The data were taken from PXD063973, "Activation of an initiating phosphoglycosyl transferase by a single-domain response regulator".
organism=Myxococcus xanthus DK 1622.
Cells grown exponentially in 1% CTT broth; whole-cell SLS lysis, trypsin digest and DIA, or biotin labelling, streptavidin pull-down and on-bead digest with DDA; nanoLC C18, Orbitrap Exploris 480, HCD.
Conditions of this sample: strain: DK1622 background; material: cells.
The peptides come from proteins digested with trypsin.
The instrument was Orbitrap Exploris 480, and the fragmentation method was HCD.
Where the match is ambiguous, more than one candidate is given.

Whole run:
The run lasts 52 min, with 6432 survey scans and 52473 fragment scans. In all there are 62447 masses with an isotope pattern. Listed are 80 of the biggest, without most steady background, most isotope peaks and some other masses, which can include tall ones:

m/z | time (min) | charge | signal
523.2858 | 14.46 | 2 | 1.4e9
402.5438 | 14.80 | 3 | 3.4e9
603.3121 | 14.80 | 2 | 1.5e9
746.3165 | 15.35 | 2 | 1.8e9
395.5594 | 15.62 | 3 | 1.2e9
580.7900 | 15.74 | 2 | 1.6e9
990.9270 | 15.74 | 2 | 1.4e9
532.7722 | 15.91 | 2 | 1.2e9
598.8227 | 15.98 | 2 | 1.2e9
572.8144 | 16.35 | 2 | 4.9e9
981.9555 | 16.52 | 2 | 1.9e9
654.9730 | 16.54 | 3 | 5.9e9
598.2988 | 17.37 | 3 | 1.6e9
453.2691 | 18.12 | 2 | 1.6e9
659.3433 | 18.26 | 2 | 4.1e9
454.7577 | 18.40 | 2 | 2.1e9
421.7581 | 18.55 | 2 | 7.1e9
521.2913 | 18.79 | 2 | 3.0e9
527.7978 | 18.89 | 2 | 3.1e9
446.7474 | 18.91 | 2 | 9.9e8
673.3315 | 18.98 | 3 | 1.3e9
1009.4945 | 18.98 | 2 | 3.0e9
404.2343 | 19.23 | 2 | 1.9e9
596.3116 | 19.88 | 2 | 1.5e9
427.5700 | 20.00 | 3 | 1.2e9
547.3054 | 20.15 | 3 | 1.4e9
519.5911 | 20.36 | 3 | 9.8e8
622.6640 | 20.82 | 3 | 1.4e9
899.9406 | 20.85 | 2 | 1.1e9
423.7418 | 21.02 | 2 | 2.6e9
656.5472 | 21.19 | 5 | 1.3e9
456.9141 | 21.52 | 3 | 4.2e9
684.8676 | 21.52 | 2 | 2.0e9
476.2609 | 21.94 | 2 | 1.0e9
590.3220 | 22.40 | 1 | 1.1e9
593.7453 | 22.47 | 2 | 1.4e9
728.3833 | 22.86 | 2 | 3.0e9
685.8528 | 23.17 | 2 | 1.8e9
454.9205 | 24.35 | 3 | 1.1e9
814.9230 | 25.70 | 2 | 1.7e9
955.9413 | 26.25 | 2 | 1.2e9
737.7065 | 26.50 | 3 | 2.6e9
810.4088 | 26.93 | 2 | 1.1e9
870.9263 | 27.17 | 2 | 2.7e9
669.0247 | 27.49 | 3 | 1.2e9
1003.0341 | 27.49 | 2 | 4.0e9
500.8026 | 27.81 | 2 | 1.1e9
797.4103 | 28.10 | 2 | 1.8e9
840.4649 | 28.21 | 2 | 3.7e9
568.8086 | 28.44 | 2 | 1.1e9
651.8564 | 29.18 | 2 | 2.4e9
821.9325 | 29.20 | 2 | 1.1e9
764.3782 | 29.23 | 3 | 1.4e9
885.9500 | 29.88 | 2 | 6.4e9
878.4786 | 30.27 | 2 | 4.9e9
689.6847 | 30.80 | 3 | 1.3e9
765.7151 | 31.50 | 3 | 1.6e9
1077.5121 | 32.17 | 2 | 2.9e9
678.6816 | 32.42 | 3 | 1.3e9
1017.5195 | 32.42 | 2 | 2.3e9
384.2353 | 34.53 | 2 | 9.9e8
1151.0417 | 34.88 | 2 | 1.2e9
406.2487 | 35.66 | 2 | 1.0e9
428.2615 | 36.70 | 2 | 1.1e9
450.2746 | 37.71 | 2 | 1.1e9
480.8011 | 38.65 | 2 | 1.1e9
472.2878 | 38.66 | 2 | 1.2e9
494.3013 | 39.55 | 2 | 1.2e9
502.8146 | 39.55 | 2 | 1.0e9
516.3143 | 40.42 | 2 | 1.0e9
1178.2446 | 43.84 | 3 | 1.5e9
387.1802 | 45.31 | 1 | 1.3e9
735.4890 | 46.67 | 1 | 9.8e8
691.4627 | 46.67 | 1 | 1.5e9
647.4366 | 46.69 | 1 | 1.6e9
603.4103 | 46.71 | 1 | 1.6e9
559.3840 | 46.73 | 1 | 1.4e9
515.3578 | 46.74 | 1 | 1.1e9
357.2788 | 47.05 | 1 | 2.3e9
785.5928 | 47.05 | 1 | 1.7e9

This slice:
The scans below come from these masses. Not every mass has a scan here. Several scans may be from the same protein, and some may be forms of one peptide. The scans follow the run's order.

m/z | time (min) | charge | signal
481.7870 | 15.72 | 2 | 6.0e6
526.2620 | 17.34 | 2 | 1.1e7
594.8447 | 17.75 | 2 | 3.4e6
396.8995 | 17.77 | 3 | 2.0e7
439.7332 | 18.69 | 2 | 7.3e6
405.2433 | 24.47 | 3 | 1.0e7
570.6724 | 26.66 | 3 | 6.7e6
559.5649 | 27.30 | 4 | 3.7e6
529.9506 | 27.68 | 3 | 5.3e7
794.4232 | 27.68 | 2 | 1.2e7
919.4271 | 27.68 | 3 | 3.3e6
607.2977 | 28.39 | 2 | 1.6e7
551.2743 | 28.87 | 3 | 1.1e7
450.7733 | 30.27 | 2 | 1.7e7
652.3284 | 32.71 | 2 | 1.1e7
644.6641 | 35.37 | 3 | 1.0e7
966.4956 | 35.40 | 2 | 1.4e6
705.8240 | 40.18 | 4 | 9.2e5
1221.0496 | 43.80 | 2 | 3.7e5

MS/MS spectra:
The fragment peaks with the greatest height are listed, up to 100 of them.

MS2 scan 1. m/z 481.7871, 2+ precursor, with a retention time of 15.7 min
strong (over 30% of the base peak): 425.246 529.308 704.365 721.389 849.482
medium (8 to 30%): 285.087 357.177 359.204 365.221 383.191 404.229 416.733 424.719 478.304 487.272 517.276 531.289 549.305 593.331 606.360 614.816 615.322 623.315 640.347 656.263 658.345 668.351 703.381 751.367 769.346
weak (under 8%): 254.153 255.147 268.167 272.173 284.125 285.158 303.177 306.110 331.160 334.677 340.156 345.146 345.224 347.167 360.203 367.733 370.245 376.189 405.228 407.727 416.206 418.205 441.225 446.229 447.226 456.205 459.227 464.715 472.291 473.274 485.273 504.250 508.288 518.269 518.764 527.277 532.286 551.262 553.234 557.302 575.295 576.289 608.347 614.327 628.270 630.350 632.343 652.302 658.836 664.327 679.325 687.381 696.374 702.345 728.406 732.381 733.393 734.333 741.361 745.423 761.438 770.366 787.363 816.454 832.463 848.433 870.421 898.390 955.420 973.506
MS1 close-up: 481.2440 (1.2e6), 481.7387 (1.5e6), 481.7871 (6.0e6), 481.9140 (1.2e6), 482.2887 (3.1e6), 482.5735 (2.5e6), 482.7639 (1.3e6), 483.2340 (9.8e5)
Fragment ions: y3+ (365.221), y4+ (478.304), y5+ (593.331), y6+ (721.389), y7+ (849.482), y7++ (425.246), b3+ (370.245), b4+ (485.273), b6+ (745.423), b7+ (816.454), y6-H2O+ (703.381), y6-NH3+ (704.365), y7-NH3+ (832.463), y7-NH3++ (416.733), b6-NH3+ (728.406), prec-NH3++ (473.274), internal-QDL (357.177), internal-DLF (376.189), internal-DLFA (447.226)
Candidates:
1) IKQDLFAK	near certain, 99%
Likely co-fragmented peptide: NPQDYLGR [z=2] - y3+ (345.224), y4+ (508.288), y5+ (623.315), y7+ (848.433)

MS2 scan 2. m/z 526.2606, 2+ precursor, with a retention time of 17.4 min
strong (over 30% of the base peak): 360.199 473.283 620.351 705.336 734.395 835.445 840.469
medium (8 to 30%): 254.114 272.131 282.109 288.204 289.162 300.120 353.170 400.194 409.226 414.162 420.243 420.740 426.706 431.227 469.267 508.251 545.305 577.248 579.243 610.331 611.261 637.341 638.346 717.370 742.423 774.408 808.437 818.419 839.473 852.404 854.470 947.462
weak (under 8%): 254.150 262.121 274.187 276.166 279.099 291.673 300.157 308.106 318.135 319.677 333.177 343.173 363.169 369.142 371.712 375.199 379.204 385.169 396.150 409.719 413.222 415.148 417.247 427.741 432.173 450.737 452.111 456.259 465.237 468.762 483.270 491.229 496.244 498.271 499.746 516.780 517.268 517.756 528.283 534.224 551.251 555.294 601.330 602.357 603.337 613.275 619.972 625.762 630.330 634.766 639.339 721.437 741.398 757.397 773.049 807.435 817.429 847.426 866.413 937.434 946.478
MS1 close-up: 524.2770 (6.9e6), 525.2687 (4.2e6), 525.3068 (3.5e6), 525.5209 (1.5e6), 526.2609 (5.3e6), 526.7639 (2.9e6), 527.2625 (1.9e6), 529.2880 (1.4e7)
Fragment ions: y2+ (289.162), y3+ (360.199), y4+ (473.283), y5+ (620.351), y6+ (734.395), y7+ (835.445), b4+ (432.173), b5+ (579.243), y3-NH3+ (343.173), y4-NH3+ (456.259), y6-NH3+ (717.370), y7-H2O+ (817.429), y7-NH3+ (818.419), b3-H2O+ (300.120), b4-H2O+ (414.162), b4-NH3+ (415.148), internal-NF (262.121), internal-TNF (363.169)
Candidates:
1) DTTNFIANR	near certain, 99%

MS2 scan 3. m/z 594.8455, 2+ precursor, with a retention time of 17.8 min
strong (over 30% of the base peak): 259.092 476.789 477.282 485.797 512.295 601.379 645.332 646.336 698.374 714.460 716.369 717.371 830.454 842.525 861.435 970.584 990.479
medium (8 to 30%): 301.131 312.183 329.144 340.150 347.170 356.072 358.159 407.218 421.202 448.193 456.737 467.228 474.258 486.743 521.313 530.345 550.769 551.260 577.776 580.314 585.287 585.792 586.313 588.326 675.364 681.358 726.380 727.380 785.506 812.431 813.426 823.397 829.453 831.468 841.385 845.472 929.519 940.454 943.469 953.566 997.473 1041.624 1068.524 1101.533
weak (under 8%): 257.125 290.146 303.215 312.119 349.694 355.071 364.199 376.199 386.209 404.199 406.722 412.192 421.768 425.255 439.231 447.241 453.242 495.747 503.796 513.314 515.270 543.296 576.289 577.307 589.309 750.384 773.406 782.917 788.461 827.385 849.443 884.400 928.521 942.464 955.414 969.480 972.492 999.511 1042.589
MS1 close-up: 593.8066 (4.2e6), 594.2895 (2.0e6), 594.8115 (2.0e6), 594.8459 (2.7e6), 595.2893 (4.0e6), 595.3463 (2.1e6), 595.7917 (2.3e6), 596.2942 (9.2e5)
Fragment ions: y2+ (303.215), y4+ (530.345), y5+ (601.379), y6+ (714.460), y7+ (785.506), y8+ (842.525), y8++ (421.768), y9+ (970.584), y9++ (485.797), y10+ (1041.624), y10++ (521.313), b3+ (347.170), b4+ (404.199), b6+ (588.326), b8+ (773.406), b10+ (1042.589), y4-NH3+ (513.314), y9-NH3+ (953.566), y9-NH3++ (477.282), a4+ (376.199), internal-AQG (257.125)
Candidates:
1) FAQGALANLRK	near certain, 99%

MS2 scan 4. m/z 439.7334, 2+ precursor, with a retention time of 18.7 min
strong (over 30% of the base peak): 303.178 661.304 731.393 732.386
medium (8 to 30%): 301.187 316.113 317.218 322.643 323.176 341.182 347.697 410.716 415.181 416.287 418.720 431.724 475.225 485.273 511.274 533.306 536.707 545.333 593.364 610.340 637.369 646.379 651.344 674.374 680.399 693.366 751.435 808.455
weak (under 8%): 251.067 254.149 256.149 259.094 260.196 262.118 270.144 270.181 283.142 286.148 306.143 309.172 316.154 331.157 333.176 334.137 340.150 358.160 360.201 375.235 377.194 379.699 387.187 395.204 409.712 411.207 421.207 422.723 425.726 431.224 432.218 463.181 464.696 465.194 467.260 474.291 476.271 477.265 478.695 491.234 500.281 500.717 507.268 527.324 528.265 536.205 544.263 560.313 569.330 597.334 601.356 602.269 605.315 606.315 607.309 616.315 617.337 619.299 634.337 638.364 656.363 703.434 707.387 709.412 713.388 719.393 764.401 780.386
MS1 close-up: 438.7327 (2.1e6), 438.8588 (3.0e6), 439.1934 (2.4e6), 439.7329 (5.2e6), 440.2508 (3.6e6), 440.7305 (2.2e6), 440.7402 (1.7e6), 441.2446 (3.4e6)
Fragment ions: y3+ (317.218), y4+ (416.287), y5+ (545.333), y6+ (674.374), y7+ (731.393), b3+ (334.137), b4+ (463.181), y5-H2O+ (527.324), y6-H2O+ (656.363), y7-H2O+ (713.388), a3+ (306.143), prec-NH3++ (431.224), internal-VLG (270.181), internal-GEE (316.113), internal-EEV-H2O (340.150), internal-EEV (358.160), internal-GEEV (415.181)
Candidates:
1) FGEEVLGK	near certain, 98%
Likely co-fragmented peptide: AGASGYLLK [z=2] - y2+ (260.196), y5+ (593.364), y6+ (680.399), y7+ (751.435), y8+ (808.455)

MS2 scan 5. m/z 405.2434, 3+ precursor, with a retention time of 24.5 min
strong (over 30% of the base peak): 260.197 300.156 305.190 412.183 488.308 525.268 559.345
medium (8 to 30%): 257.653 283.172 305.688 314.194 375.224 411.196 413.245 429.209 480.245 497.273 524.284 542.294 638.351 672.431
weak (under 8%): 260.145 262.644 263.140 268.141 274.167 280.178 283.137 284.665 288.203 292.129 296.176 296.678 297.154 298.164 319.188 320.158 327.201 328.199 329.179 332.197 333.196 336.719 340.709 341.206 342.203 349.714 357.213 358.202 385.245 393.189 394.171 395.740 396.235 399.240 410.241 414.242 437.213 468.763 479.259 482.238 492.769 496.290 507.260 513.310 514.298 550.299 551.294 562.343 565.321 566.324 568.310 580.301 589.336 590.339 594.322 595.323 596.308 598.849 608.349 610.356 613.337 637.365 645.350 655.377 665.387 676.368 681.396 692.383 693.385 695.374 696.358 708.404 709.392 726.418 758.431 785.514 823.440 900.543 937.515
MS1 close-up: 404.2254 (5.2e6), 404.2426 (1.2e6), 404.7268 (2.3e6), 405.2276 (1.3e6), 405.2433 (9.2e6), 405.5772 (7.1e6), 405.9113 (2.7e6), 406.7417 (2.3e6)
Fragment ions: y2+ (260.197), y3+ (375.224), y4+ (488.308), y5+ (559.345), y5++ (280.178), y6+ (672.431), y6++ (336.719), y7+ (785.514), y8+ (900.543), b4+ (429.209), b5+ (542.294), b6+ (655.377), b7+ (726.418), y3-H2O+ (357.213), y3-NH3+ (358.202), b3-NH3+ (297.154), b4-H2O+ (411.196), b4-NH3+ (412.183), b5-H2O+ (524.284), b5-NH3+ (525.268), b5-H2O++ (262.644), b5-NH3++ (263.140), b6-H2O+ (637.365), b6-NH3+ (638.351), b6-H2O++ (319.188), b7-H2O+ (708.404), b7-NH3+ (709.392), b9-H2O++ (468.763), a5+ (514.298), prec-H2O+++ (399.240), internal-ALD (300.156), internal-DIL (342.203)
Candidates:
1) QGKDILALDLK	near certain, 99%

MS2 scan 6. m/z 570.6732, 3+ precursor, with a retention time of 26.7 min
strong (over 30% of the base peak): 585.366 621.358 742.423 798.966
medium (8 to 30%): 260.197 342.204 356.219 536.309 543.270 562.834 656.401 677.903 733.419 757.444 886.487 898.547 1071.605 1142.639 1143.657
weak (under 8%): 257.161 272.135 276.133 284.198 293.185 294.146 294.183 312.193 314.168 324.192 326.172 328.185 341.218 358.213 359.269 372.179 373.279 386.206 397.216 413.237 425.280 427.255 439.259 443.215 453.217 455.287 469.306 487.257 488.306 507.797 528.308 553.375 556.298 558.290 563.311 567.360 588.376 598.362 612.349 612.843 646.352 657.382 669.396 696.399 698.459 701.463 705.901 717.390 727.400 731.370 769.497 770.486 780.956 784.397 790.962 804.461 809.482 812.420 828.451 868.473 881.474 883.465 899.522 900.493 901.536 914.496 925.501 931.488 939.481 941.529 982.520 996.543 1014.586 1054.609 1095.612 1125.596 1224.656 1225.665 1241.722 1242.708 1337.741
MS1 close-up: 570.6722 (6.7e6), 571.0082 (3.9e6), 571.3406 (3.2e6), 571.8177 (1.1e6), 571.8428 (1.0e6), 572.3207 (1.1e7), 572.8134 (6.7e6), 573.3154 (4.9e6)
Fragment ions: y2+ (260.197), y3+ (359.269), y4+ (488.306), y5+ (585.366), y5++ (293.185), y6+ (656.401), y7+ (757.444), y8+ (886.487), y9+ (1014.586), y9++ (507.797), y10+ (1071.605), y10++ (536.309), y11+ (1142.639), y12+ (1241.722), y12++ (621.358), y13++ (677.903), y14++ (742.423), y15++ (798.966), b3+ (356.219), b4+ (469.306), b10+ (1054.609), y5-H2O+ (567.360), y8-H2O+ (868.473), y11-NH3++ (563.311), y12-H2O++ (612.349), y12-NH3++ (612.843), y13-NH3++ (669.396), y14-H2O++ (733.419), b14-NH3++ (717.390), internal-AGK (257.161), internal-ELV-H2O (324.192), internal-PEV (326.172), internal-LVAG (341.218), internal-ELV (342.204), internal-AGKE (386.206), internal-PEVL (439.259), internal-LELV (455.287)
Candidates:
1) LLELVAGKETAPEVLK	near certain, 99%
Likely co-fragmented peptide: LIGEALDAAQDDAALAR [z=3] - b3+ (284.198), b4+ (413.237), y7+ (731.370), b10+ (982.520)

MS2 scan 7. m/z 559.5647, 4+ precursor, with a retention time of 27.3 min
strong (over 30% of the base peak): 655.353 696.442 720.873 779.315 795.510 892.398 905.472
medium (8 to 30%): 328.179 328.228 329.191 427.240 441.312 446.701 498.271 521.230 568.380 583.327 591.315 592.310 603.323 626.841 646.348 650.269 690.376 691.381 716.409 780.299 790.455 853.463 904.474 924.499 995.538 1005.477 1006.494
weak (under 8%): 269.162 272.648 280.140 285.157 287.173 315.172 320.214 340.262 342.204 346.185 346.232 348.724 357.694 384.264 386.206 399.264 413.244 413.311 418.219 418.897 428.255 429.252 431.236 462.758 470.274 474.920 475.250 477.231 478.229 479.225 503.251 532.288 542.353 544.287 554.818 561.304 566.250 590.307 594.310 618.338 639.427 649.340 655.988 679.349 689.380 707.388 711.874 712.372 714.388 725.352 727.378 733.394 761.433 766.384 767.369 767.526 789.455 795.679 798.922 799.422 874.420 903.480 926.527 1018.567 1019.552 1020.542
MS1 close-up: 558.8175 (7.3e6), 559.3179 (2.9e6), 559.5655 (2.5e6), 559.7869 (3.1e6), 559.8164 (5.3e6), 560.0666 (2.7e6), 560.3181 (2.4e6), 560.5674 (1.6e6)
Fragment ions: y5+ (532.288), y6+ (603.323), y7+ (716.409), y8+ (853.463), y8++ (427.240), y8+++ (285.157), y9+ (924.499), y9++ (462.758), y10+ (995.538), y10++ (498.271), y11++ (554.818), y12++ (583.327), y13++ (626.841), y14++ (655.353), y15++ (720.873), y17++ (798.922), y21+++ (646.348), b6+ (568.380), b7+ (639.427), b7++ (320.214), b8+ (696.442), b8++ (348.724), b9+ (795.510), y13-NH3++ (618.338), y15-H2O++ (711.874), y15-NH3++ (712.372), internal-AAH (280.140), internal-LANS (386.206), y17++ isotope (799.422)
Candidates:
1) KVAVLGAGVMGSGIAAHLANSGVR	near certain, 99%
Likely co-fragmented peptide: LLLEEC[+57.0215]WR [z=2] - b3+ (340.262), y3+ (521.230), y4+ (650.269), y5+ (779.315), y6+ (892.398)

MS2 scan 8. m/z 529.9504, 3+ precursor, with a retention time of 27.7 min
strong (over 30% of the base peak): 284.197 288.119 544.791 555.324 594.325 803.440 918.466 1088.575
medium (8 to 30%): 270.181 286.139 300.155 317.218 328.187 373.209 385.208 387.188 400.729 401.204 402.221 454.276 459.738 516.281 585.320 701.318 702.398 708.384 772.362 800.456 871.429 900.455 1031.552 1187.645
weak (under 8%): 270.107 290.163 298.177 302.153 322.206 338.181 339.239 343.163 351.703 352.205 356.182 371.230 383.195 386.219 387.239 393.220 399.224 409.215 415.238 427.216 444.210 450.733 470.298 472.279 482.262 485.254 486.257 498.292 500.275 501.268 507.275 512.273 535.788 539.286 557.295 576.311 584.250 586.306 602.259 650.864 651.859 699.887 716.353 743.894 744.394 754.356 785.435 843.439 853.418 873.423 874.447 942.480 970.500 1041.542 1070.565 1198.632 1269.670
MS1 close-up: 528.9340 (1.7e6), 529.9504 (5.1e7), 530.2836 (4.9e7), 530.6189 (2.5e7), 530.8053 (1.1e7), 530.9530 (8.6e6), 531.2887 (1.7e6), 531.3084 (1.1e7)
Fragment ions: y3+ (317.218), y4+ (454.276), y5+ (555.324), y6+ (702.398), y6++ (351.703), y7+ (803.440), y7++ (402.221), y8+ (918.466), y8++ (459.738), y9+ (1031.552), y9++ (516.281), y10+ (1088.575), y10++ (544.791), y11+ (1187.645), y11++ (594.325), y12++ (650.864), y13++ (708.384), y14++ (743.894), b3+ (288.119), b4+ (401.204), b5+ (500.275), b6+ (557.295), y7-H2O+ (785.435), y7-H2O++ (393.220), y8-H2O+ (900.455), y8-H2O++ (450.733), y9-H2O++ (507.275), y10-H2O+ (1070.565), y10-H2O++ (535.788), y11-H2O++ (585.320), b3-H2O+ (270.107), b4-H2O+ (383.195), b5-H2O+ (482.262), b6-H2O+ (539.286), a4+ (373.209), a5+ (472.279), internal-IVG (270.181), internal-GLD (286.139), internal-ADI (300.155), internal-DIV (328.187), internal-THV (338.181), internal-DIVG (385.208), internal-GLDT (387.188), internal-ADIV (399.224), internal-FTHV (485.254), y14++ isotope (744.394)
Candidates:
1) TADIVGLDTFTHVAK	near certain, 99%

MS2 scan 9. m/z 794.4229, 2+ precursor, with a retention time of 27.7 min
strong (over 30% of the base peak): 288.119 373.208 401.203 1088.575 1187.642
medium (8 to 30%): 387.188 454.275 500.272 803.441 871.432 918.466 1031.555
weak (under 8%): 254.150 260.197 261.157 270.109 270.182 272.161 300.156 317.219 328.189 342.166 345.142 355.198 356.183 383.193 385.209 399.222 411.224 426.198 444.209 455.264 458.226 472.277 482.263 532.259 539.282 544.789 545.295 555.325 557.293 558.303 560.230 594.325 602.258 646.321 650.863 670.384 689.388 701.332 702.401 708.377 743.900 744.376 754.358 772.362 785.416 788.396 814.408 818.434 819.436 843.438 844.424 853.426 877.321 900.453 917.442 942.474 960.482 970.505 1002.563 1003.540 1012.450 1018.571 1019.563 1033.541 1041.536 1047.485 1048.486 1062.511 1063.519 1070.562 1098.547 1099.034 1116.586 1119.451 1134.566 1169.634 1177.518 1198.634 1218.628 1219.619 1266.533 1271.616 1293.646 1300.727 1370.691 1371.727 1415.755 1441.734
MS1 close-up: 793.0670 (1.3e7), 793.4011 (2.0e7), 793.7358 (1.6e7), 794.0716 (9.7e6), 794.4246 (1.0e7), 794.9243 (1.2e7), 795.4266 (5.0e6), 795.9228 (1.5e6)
Same neutral mass as scan 8, at another charge and at about the same time. The peaks in common include scan 8's y9+, y10+, y10++, y11+, y11++, y12++, y13++ and y14++.
Fragment ions: y3+ (317.219), y4+ (454.275), y5+ (555.325), y7+ (803.441), y8+ (918.466), y9+ (1031.555), y10+ (1088.575), y10++ (544.789), y11+ (1187.642), y11++ (594.325), y12+ (1300.727), y12++ (650.863), y13+ (1415.755), y13++ (708.377), y14++ (743.900), b3+ (288.119), b4+ (401.203), b5+ (500.272), b6+ (557.293), b7+ (670.384), b11+ (1134.566), b12+ (1271.616), b13+ (1370.691), b14+ (1441.734), y8-H2O+ (900.453), y10-H2O+ (1070.562), y11-H2O+ (1169.634), b3-H2O+ (270.109), b4-H2O+ (383.193), b5-H2O+ (482.263), b6-H2O+ (539.282), a4+ (373.208), a5+ (472.277), internal-IVG (270.182), internal-ADI (300.156), internal-DIV (328.189), internal-DIVG (385.209), internal-ADIV (399.222)
Candidates:
1) TADIVGLDTFTHVAK	near certain, 99%
Likely co-fragmented peptide: VTDAKDVDFAVEAVTESEGLKR [z=3] - b4+ (387.188), y7+ (818.434), b10+ (1062.511), y11+ (1218.628)

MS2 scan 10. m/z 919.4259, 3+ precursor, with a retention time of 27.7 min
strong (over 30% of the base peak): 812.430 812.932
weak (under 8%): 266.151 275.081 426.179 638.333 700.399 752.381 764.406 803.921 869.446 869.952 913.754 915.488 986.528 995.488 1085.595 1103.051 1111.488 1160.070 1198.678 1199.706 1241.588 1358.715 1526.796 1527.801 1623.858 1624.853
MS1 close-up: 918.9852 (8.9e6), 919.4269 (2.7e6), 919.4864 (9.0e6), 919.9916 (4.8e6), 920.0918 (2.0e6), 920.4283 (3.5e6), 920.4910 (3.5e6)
Fragment ions: y17++ (995.488), y20++ (1160.070), y21++ (1241.588), b2+ (275.081), b19++ (1111.488), prec-NH3+++ (913.754)
Candidates:
1) NC[+57.0215]YDTLTHDEERDVFASPAFLQK	toss-up, 60%
Likely co-fragmented peptide: VNPPAC[+57.0215]LVATNPVTLDR [z=2] - y6+ (700.399), b7+ (752.381), y8+ (915.488), y9+ (986.528), y10+ (1085.595), y11+ (1198.678), y12+ (1358.715), y14+ (1526.796), y15+ (1623.858)

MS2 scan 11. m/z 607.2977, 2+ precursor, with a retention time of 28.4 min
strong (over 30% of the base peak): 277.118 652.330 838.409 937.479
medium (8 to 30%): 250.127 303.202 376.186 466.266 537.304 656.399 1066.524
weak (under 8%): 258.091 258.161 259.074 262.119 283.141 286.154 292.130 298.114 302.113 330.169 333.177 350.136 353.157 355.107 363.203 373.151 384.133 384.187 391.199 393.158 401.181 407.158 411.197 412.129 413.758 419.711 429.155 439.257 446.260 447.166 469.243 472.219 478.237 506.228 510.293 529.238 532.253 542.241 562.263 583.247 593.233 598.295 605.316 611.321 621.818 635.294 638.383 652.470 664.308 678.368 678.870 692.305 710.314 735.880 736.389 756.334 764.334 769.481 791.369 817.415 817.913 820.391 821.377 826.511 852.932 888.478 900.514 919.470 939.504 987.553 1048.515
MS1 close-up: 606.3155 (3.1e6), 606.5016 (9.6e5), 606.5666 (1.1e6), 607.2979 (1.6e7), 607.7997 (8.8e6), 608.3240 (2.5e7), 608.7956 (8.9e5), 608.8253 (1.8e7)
Fragment ions: y3+ (303.202), y4+ (466.266), y5+ (537.304), y6+ (652.330), y7+ (838.409), y7++ (419.711), y8+ (937.479), y8++ (469.243), y9+ (1066.524), b2+ (277.118), b3+ (376.186), b4+ (562.263), y7-NH3+ (821.377), y7-NH3++ (411.197), y8-H2O+ (919.470), y9-H2O+ (1048.515), prec-H2O++ (598.295), internal-VW-CO (258.161), internal-VW (286.154), internal-AYG (292.130), internal-WD (302.113), internal-DAY (350.136), internal-WDA (373.151), internal-AYGV (391.199), internal-VWD (401.181), internal-DAYG (407.158), internal-VWDA (472.219)
Candidates:
1) FEVWDAYGVK	near certain, 99%

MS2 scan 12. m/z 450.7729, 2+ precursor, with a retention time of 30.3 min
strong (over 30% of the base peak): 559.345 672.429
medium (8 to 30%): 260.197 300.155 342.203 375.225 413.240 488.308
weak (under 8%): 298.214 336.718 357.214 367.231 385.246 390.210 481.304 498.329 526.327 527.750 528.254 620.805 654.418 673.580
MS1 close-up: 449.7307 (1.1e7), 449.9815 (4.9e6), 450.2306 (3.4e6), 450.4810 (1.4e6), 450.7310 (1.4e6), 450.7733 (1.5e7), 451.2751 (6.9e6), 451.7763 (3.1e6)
Relative to scan 5, the neutral mass is about 313.18 Da lighter. Shared peaks include that scan's y2+, y3+, y4+, y5+, y6+ and y6++. Moved by the same mass: scan 5's b6+ to 342.203 (b3+ here), b7+ to 413.240 (b4+ here).
Fragment ions: y2+ (260.197), y3+ (375.225), y4+ (488.308), y5+ (559.345), y6+ (672.429), y6++ (336.718), b3+ (342.203), b4+ (413.240), b5+ (526.327), y3-H2O+ (357.214), y6-H2O+ (654.418), a4+ (385.246), a5+ (498.329), internal-ILA (298.214), internal-ALD (300.155)
Candidates:
1) DILALDLK	near certain, 99%

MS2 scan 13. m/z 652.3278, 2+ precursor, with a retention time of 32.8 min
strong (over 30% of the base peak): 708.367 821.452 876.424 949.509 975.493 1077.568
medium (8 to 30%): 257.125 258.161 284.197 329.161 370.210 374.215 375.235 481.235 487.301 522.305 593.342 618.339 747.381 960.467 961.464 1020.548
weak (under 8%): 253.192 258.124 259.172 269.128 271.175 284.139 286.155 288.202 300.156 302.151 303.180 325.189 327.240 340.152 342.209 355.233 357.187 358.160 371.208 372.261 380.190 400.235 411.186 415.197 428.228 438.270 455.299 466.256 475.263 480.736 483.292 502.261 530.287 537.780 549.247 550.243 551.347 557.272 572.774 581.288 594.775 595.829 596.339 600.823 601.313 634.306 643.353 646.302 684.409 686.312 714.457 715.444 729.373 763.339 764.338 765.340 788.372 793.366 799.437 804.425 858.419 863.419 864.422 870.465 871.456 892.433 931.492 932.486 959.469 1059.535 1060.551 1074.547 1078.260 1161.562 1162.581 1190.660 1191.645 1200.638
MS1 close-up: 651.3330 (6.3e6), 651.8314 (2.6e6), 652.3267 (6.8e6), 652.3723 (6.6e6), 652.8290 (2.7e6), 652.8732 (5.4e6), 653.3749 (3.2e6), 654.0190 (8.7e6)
Fragment ions: y3+ (303.180), y4+ (374.215), y5+ (487.301), y6+ (618.339), y7+ (747.381), y8+ (876.424), y9+ (975.493), y10+ (1161.562), y10++ (581.288), b3+ (329.161), b4+ (428.228), b5+ (557.272), b6+ (686.312), y4-NH3+ (357.187), y6-NH3+ (601.313), y7-H2O+ (729.373), y8-H2O+ (858.419), y10-NH3++ (572.774), a4+ (400.235), internal-VEE-H2O (340.152), internal-VEE (358.160), internal-WVE (415.197)
Candidates:
1) AAWVEEMLAAGR	near certain, 99%

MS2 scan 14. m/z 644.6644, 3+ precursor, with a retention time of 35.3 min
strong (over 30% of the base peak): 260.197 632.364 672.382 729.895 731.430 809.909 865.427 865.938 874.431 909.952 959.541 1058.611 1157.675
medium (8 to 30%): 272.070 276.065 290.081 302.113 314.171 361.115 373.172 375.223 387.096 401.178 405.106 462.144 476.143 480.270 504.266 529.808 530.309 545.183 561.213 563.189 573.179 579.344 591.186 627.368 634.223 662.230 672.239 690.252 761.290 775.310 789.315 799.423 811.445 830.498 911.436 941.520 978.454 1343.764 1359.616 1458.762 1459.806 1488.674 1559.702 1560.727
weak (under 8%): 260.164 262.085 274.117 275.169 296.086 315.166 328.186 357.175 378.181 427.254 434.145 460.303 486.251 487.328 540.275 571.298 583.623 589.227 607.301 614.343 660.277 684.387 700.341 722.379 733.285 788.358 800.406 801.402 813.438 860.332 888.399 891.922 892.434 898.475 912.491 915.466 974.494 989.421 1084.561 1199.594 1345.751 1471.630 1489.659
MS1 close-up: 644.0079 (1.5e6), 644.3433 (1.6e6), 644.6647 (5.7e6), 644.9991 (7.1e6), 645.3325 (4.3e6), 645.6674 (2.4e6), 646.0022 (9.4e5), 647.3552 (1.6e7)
Fragment ions: y2+ (260.197), y3+ (375.223), y4+ (504.266), y5+ (632.364), y6+ (731.430), y7+ (830.498), y8+ (959.541), y8++ (480.270), y9+ (1058.611), y9++ (529.808), y10+ (1157.675), y10++ (579.344), y11+ (1343.764), y11++ (672.382), y12++ (729.895), y13++ (809.909), y13+++ (540.275), y14++ (874.431), y15++ (909.952), b3+ (314.171), b5+ (589.227), b6+ (775.310), y4-H2O+ (486.251), y13-NH3++ (801.402), y14-H2O++ (865.427), internal-EC[+57.0215]-CO (262.085), internal-EC[+57.0215]-H2O (272.070), internal-DW-CO (274.117), internal-C[+57.0215]D (276.065), internal-EC[+57.0215] (290.081), internal-DW (302.113), internal-VVE (328.186), internal-AEC[+57.0215] (361.115), internal-KED (373.172), internal-EC[+57.0215]D-H2O (387.096), internal-EC[+57.0215]D (405.106), internal-VVEV (427.254), internal-C[+57.0215]DW (462.144), internal-AEC[+57.0215]D (476.143), internal-C[+57.0215]DWV (561.213), internal-EC[+57.0215]DW (591.186), y9++ isotope (530.309)
Candidates:
1) IAEC[+57.0215]DWVVEVVKEDLK	near certain, 99%

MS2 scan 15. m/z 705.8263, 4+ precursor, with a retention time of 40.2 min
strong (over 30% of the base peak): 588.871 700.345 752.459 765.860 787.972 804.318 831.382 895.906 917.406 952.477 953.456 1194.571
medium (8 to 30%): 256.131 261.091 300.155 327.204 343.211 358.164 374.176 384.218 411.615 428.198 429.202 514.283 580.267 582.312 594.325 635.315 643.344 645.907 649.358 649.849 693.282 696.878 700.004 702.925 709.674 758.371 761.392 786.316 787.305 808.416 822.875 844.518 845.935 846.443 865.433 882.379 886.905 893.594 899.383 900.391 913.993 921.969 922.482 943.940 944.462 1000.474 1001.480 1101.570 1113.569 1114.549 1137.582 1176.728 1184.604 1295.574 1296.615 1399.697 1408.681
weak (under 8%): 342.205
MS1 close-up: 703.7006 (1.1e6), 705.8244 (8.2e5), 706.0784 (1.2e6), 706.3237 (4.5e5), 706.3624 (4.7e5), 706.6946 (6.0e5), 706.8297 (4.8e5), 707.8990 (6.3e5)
Fragment ions: y8+ (1000.474), y9+ (1113.569), y10+ (1184.604), y12+ (1399.697), y12++ (700.345), y13++ (765.860), y14++ (831.382), y15++ (895.906), b7+ (804.318), b8+ (917.406), y14-NH3++ (822.875), y15-H2O++ (886.905), y16-NH3++ (943.940), b4-H2O+ (428.198), b7-H2O+ (786.316), b7-NH3+ (787.305), b8-H2O+ (899.383), b8-NH3+ (900.391), internal-ALD (300.155), internal-LDE (358.164), internal-IEM (374.176), internal-ALDE (429.202), y8+ isotope (1001.480)
Candidates:
1) MNSIDDQIIEMMNTALDETEKNHK	very likely, 90%

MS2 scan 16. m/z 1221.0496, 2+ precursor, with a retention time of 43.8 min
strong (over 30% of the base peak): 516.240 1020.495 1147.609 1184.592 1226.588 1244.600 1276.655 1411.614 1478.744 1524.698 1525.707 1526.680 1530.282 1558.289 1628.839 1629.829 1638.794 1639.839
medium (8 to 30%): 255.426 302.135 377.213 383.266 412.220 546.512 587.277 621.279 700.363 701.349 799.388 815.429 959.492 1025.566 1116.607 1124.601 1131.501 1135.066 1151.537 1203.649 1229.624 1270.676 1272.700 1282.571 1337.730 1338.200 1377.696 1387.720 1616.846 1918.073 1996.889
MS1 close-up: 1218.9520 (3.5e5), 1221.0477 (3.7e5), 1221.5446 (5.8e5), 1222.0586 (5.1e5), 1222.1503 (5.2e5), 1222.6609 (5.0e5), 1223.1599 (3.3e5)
Fragment ions: y3+ (377.213), y5+ (621.279), y9+ (1020.495), y10+ (1151.537), y11+ (1282.571), y12+ (1411.614), y13+ (1524.698), y13+ isotope (1525.707)
Candidates:
1) MNSIDDQIIEMMNTALDETEK	very likely, 90%

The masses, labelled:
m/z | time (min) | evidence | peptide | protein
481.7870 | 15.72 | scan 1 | IKQDLFAK | 3-hydroxyacyl-CoA dehydrogenase (Q1D233)
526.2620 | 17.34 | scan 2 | DTTNFIANR | 3-hydroxyacyl-CoA dehydrogenase (Q1D233)
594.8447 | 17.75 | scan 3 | FAQGALANLRK | 3-hydroxyacyl-CoA dehydrogenase (Q1D233)
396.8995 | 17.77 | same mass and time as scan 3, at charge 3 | FAQGALANLRK | 3-hydroxyacyl-CoA dehydrogenase (Q1D233)
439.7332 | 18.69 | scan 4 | FGEEVLGK | 3-hydroxyacyl-CoA dehydrogenase (Q1D233)
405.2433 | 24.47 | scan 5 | QGKDILALDLK | 3-hydroxyacyl-CoA dehydrogenase (Q1D233)
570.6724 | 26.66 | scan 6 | LLELVAGKETAPEVLK | 3-hydroxyacyl-CoA dehydrogenase (Q1D233)
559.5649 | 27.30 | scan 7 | KVAVLGAGVMGSGIAAHLANSGVR | 3-hydroxyacyl-CoA dehydrogenase (Q1D233)
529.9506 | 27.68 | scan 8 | TADIVGLDTFTHVAK | 3-hydroxyacyl-CoA dehydrogenase (Q1D233)
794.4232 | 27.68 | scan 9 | TADIVGLDTFTHVAK | 3-hydroxyacyl-CoA dehydrogenase (Q1D233)
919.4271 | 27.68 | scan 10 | NC[+57.0215]YDTLTHDEERDVFASPAFLQK (uncertain) | 3-hydroxyacyl-CoA dehydrogenase (Q1D233), if the peptide is right
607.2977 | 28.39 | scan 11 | FEVWDAYGVK | 3-hydroxyacyl-CoA dehydrogenase (Q1D233)
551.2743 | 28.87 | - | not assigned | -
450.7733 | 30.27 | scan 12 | DILALDLK | 3-hydroxyacyl-CoA dehydrogenase (Q1D233)
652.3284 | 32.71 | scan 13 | AAWVEEMLAAGR | 3-hydroxyacyl-CoA dehydrogenase (Q1D233)
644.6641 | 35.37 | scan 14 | IAEC[+57.0215]DWVVEVVKEDLK | 3-hydroxyacyl-CoA dehydrogenase (Q1D233)
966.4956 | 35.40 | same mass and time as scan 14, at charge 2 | IAEC[+57.0215]DWVVEVVKEDLK | 3-hydroxyacyl-CoA dehydrogenase (Q1D233)
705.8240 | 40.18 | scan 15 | MNSIDDQIIEMMNTALDETEKNHK | 3-hydroxyacyl-CoA dehydrogenase (Q1D233)
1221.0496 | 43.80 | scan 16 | MNSIDDQIIEMMNTALDETEK | 3-hydroxyacyl-CoA dehydrogenase (Q1D233)

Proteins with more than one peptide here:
- Scans 1, 2, 3, 4, 5, 6, 7, 8, 9, 11, 12, 13, 14, 15 and 16: 14 peptides of 3-hydroxyacyl-CoA dehydrogenase (MXAN_5136, Q1D233). These scans cover residues 7-30, 56-66, 93-116, 165-180, 185-192, 199-207, 248-262, 304-314, 396-405, 419-430 and 497-520 of its 792 residues. Scan 10 may belong here too.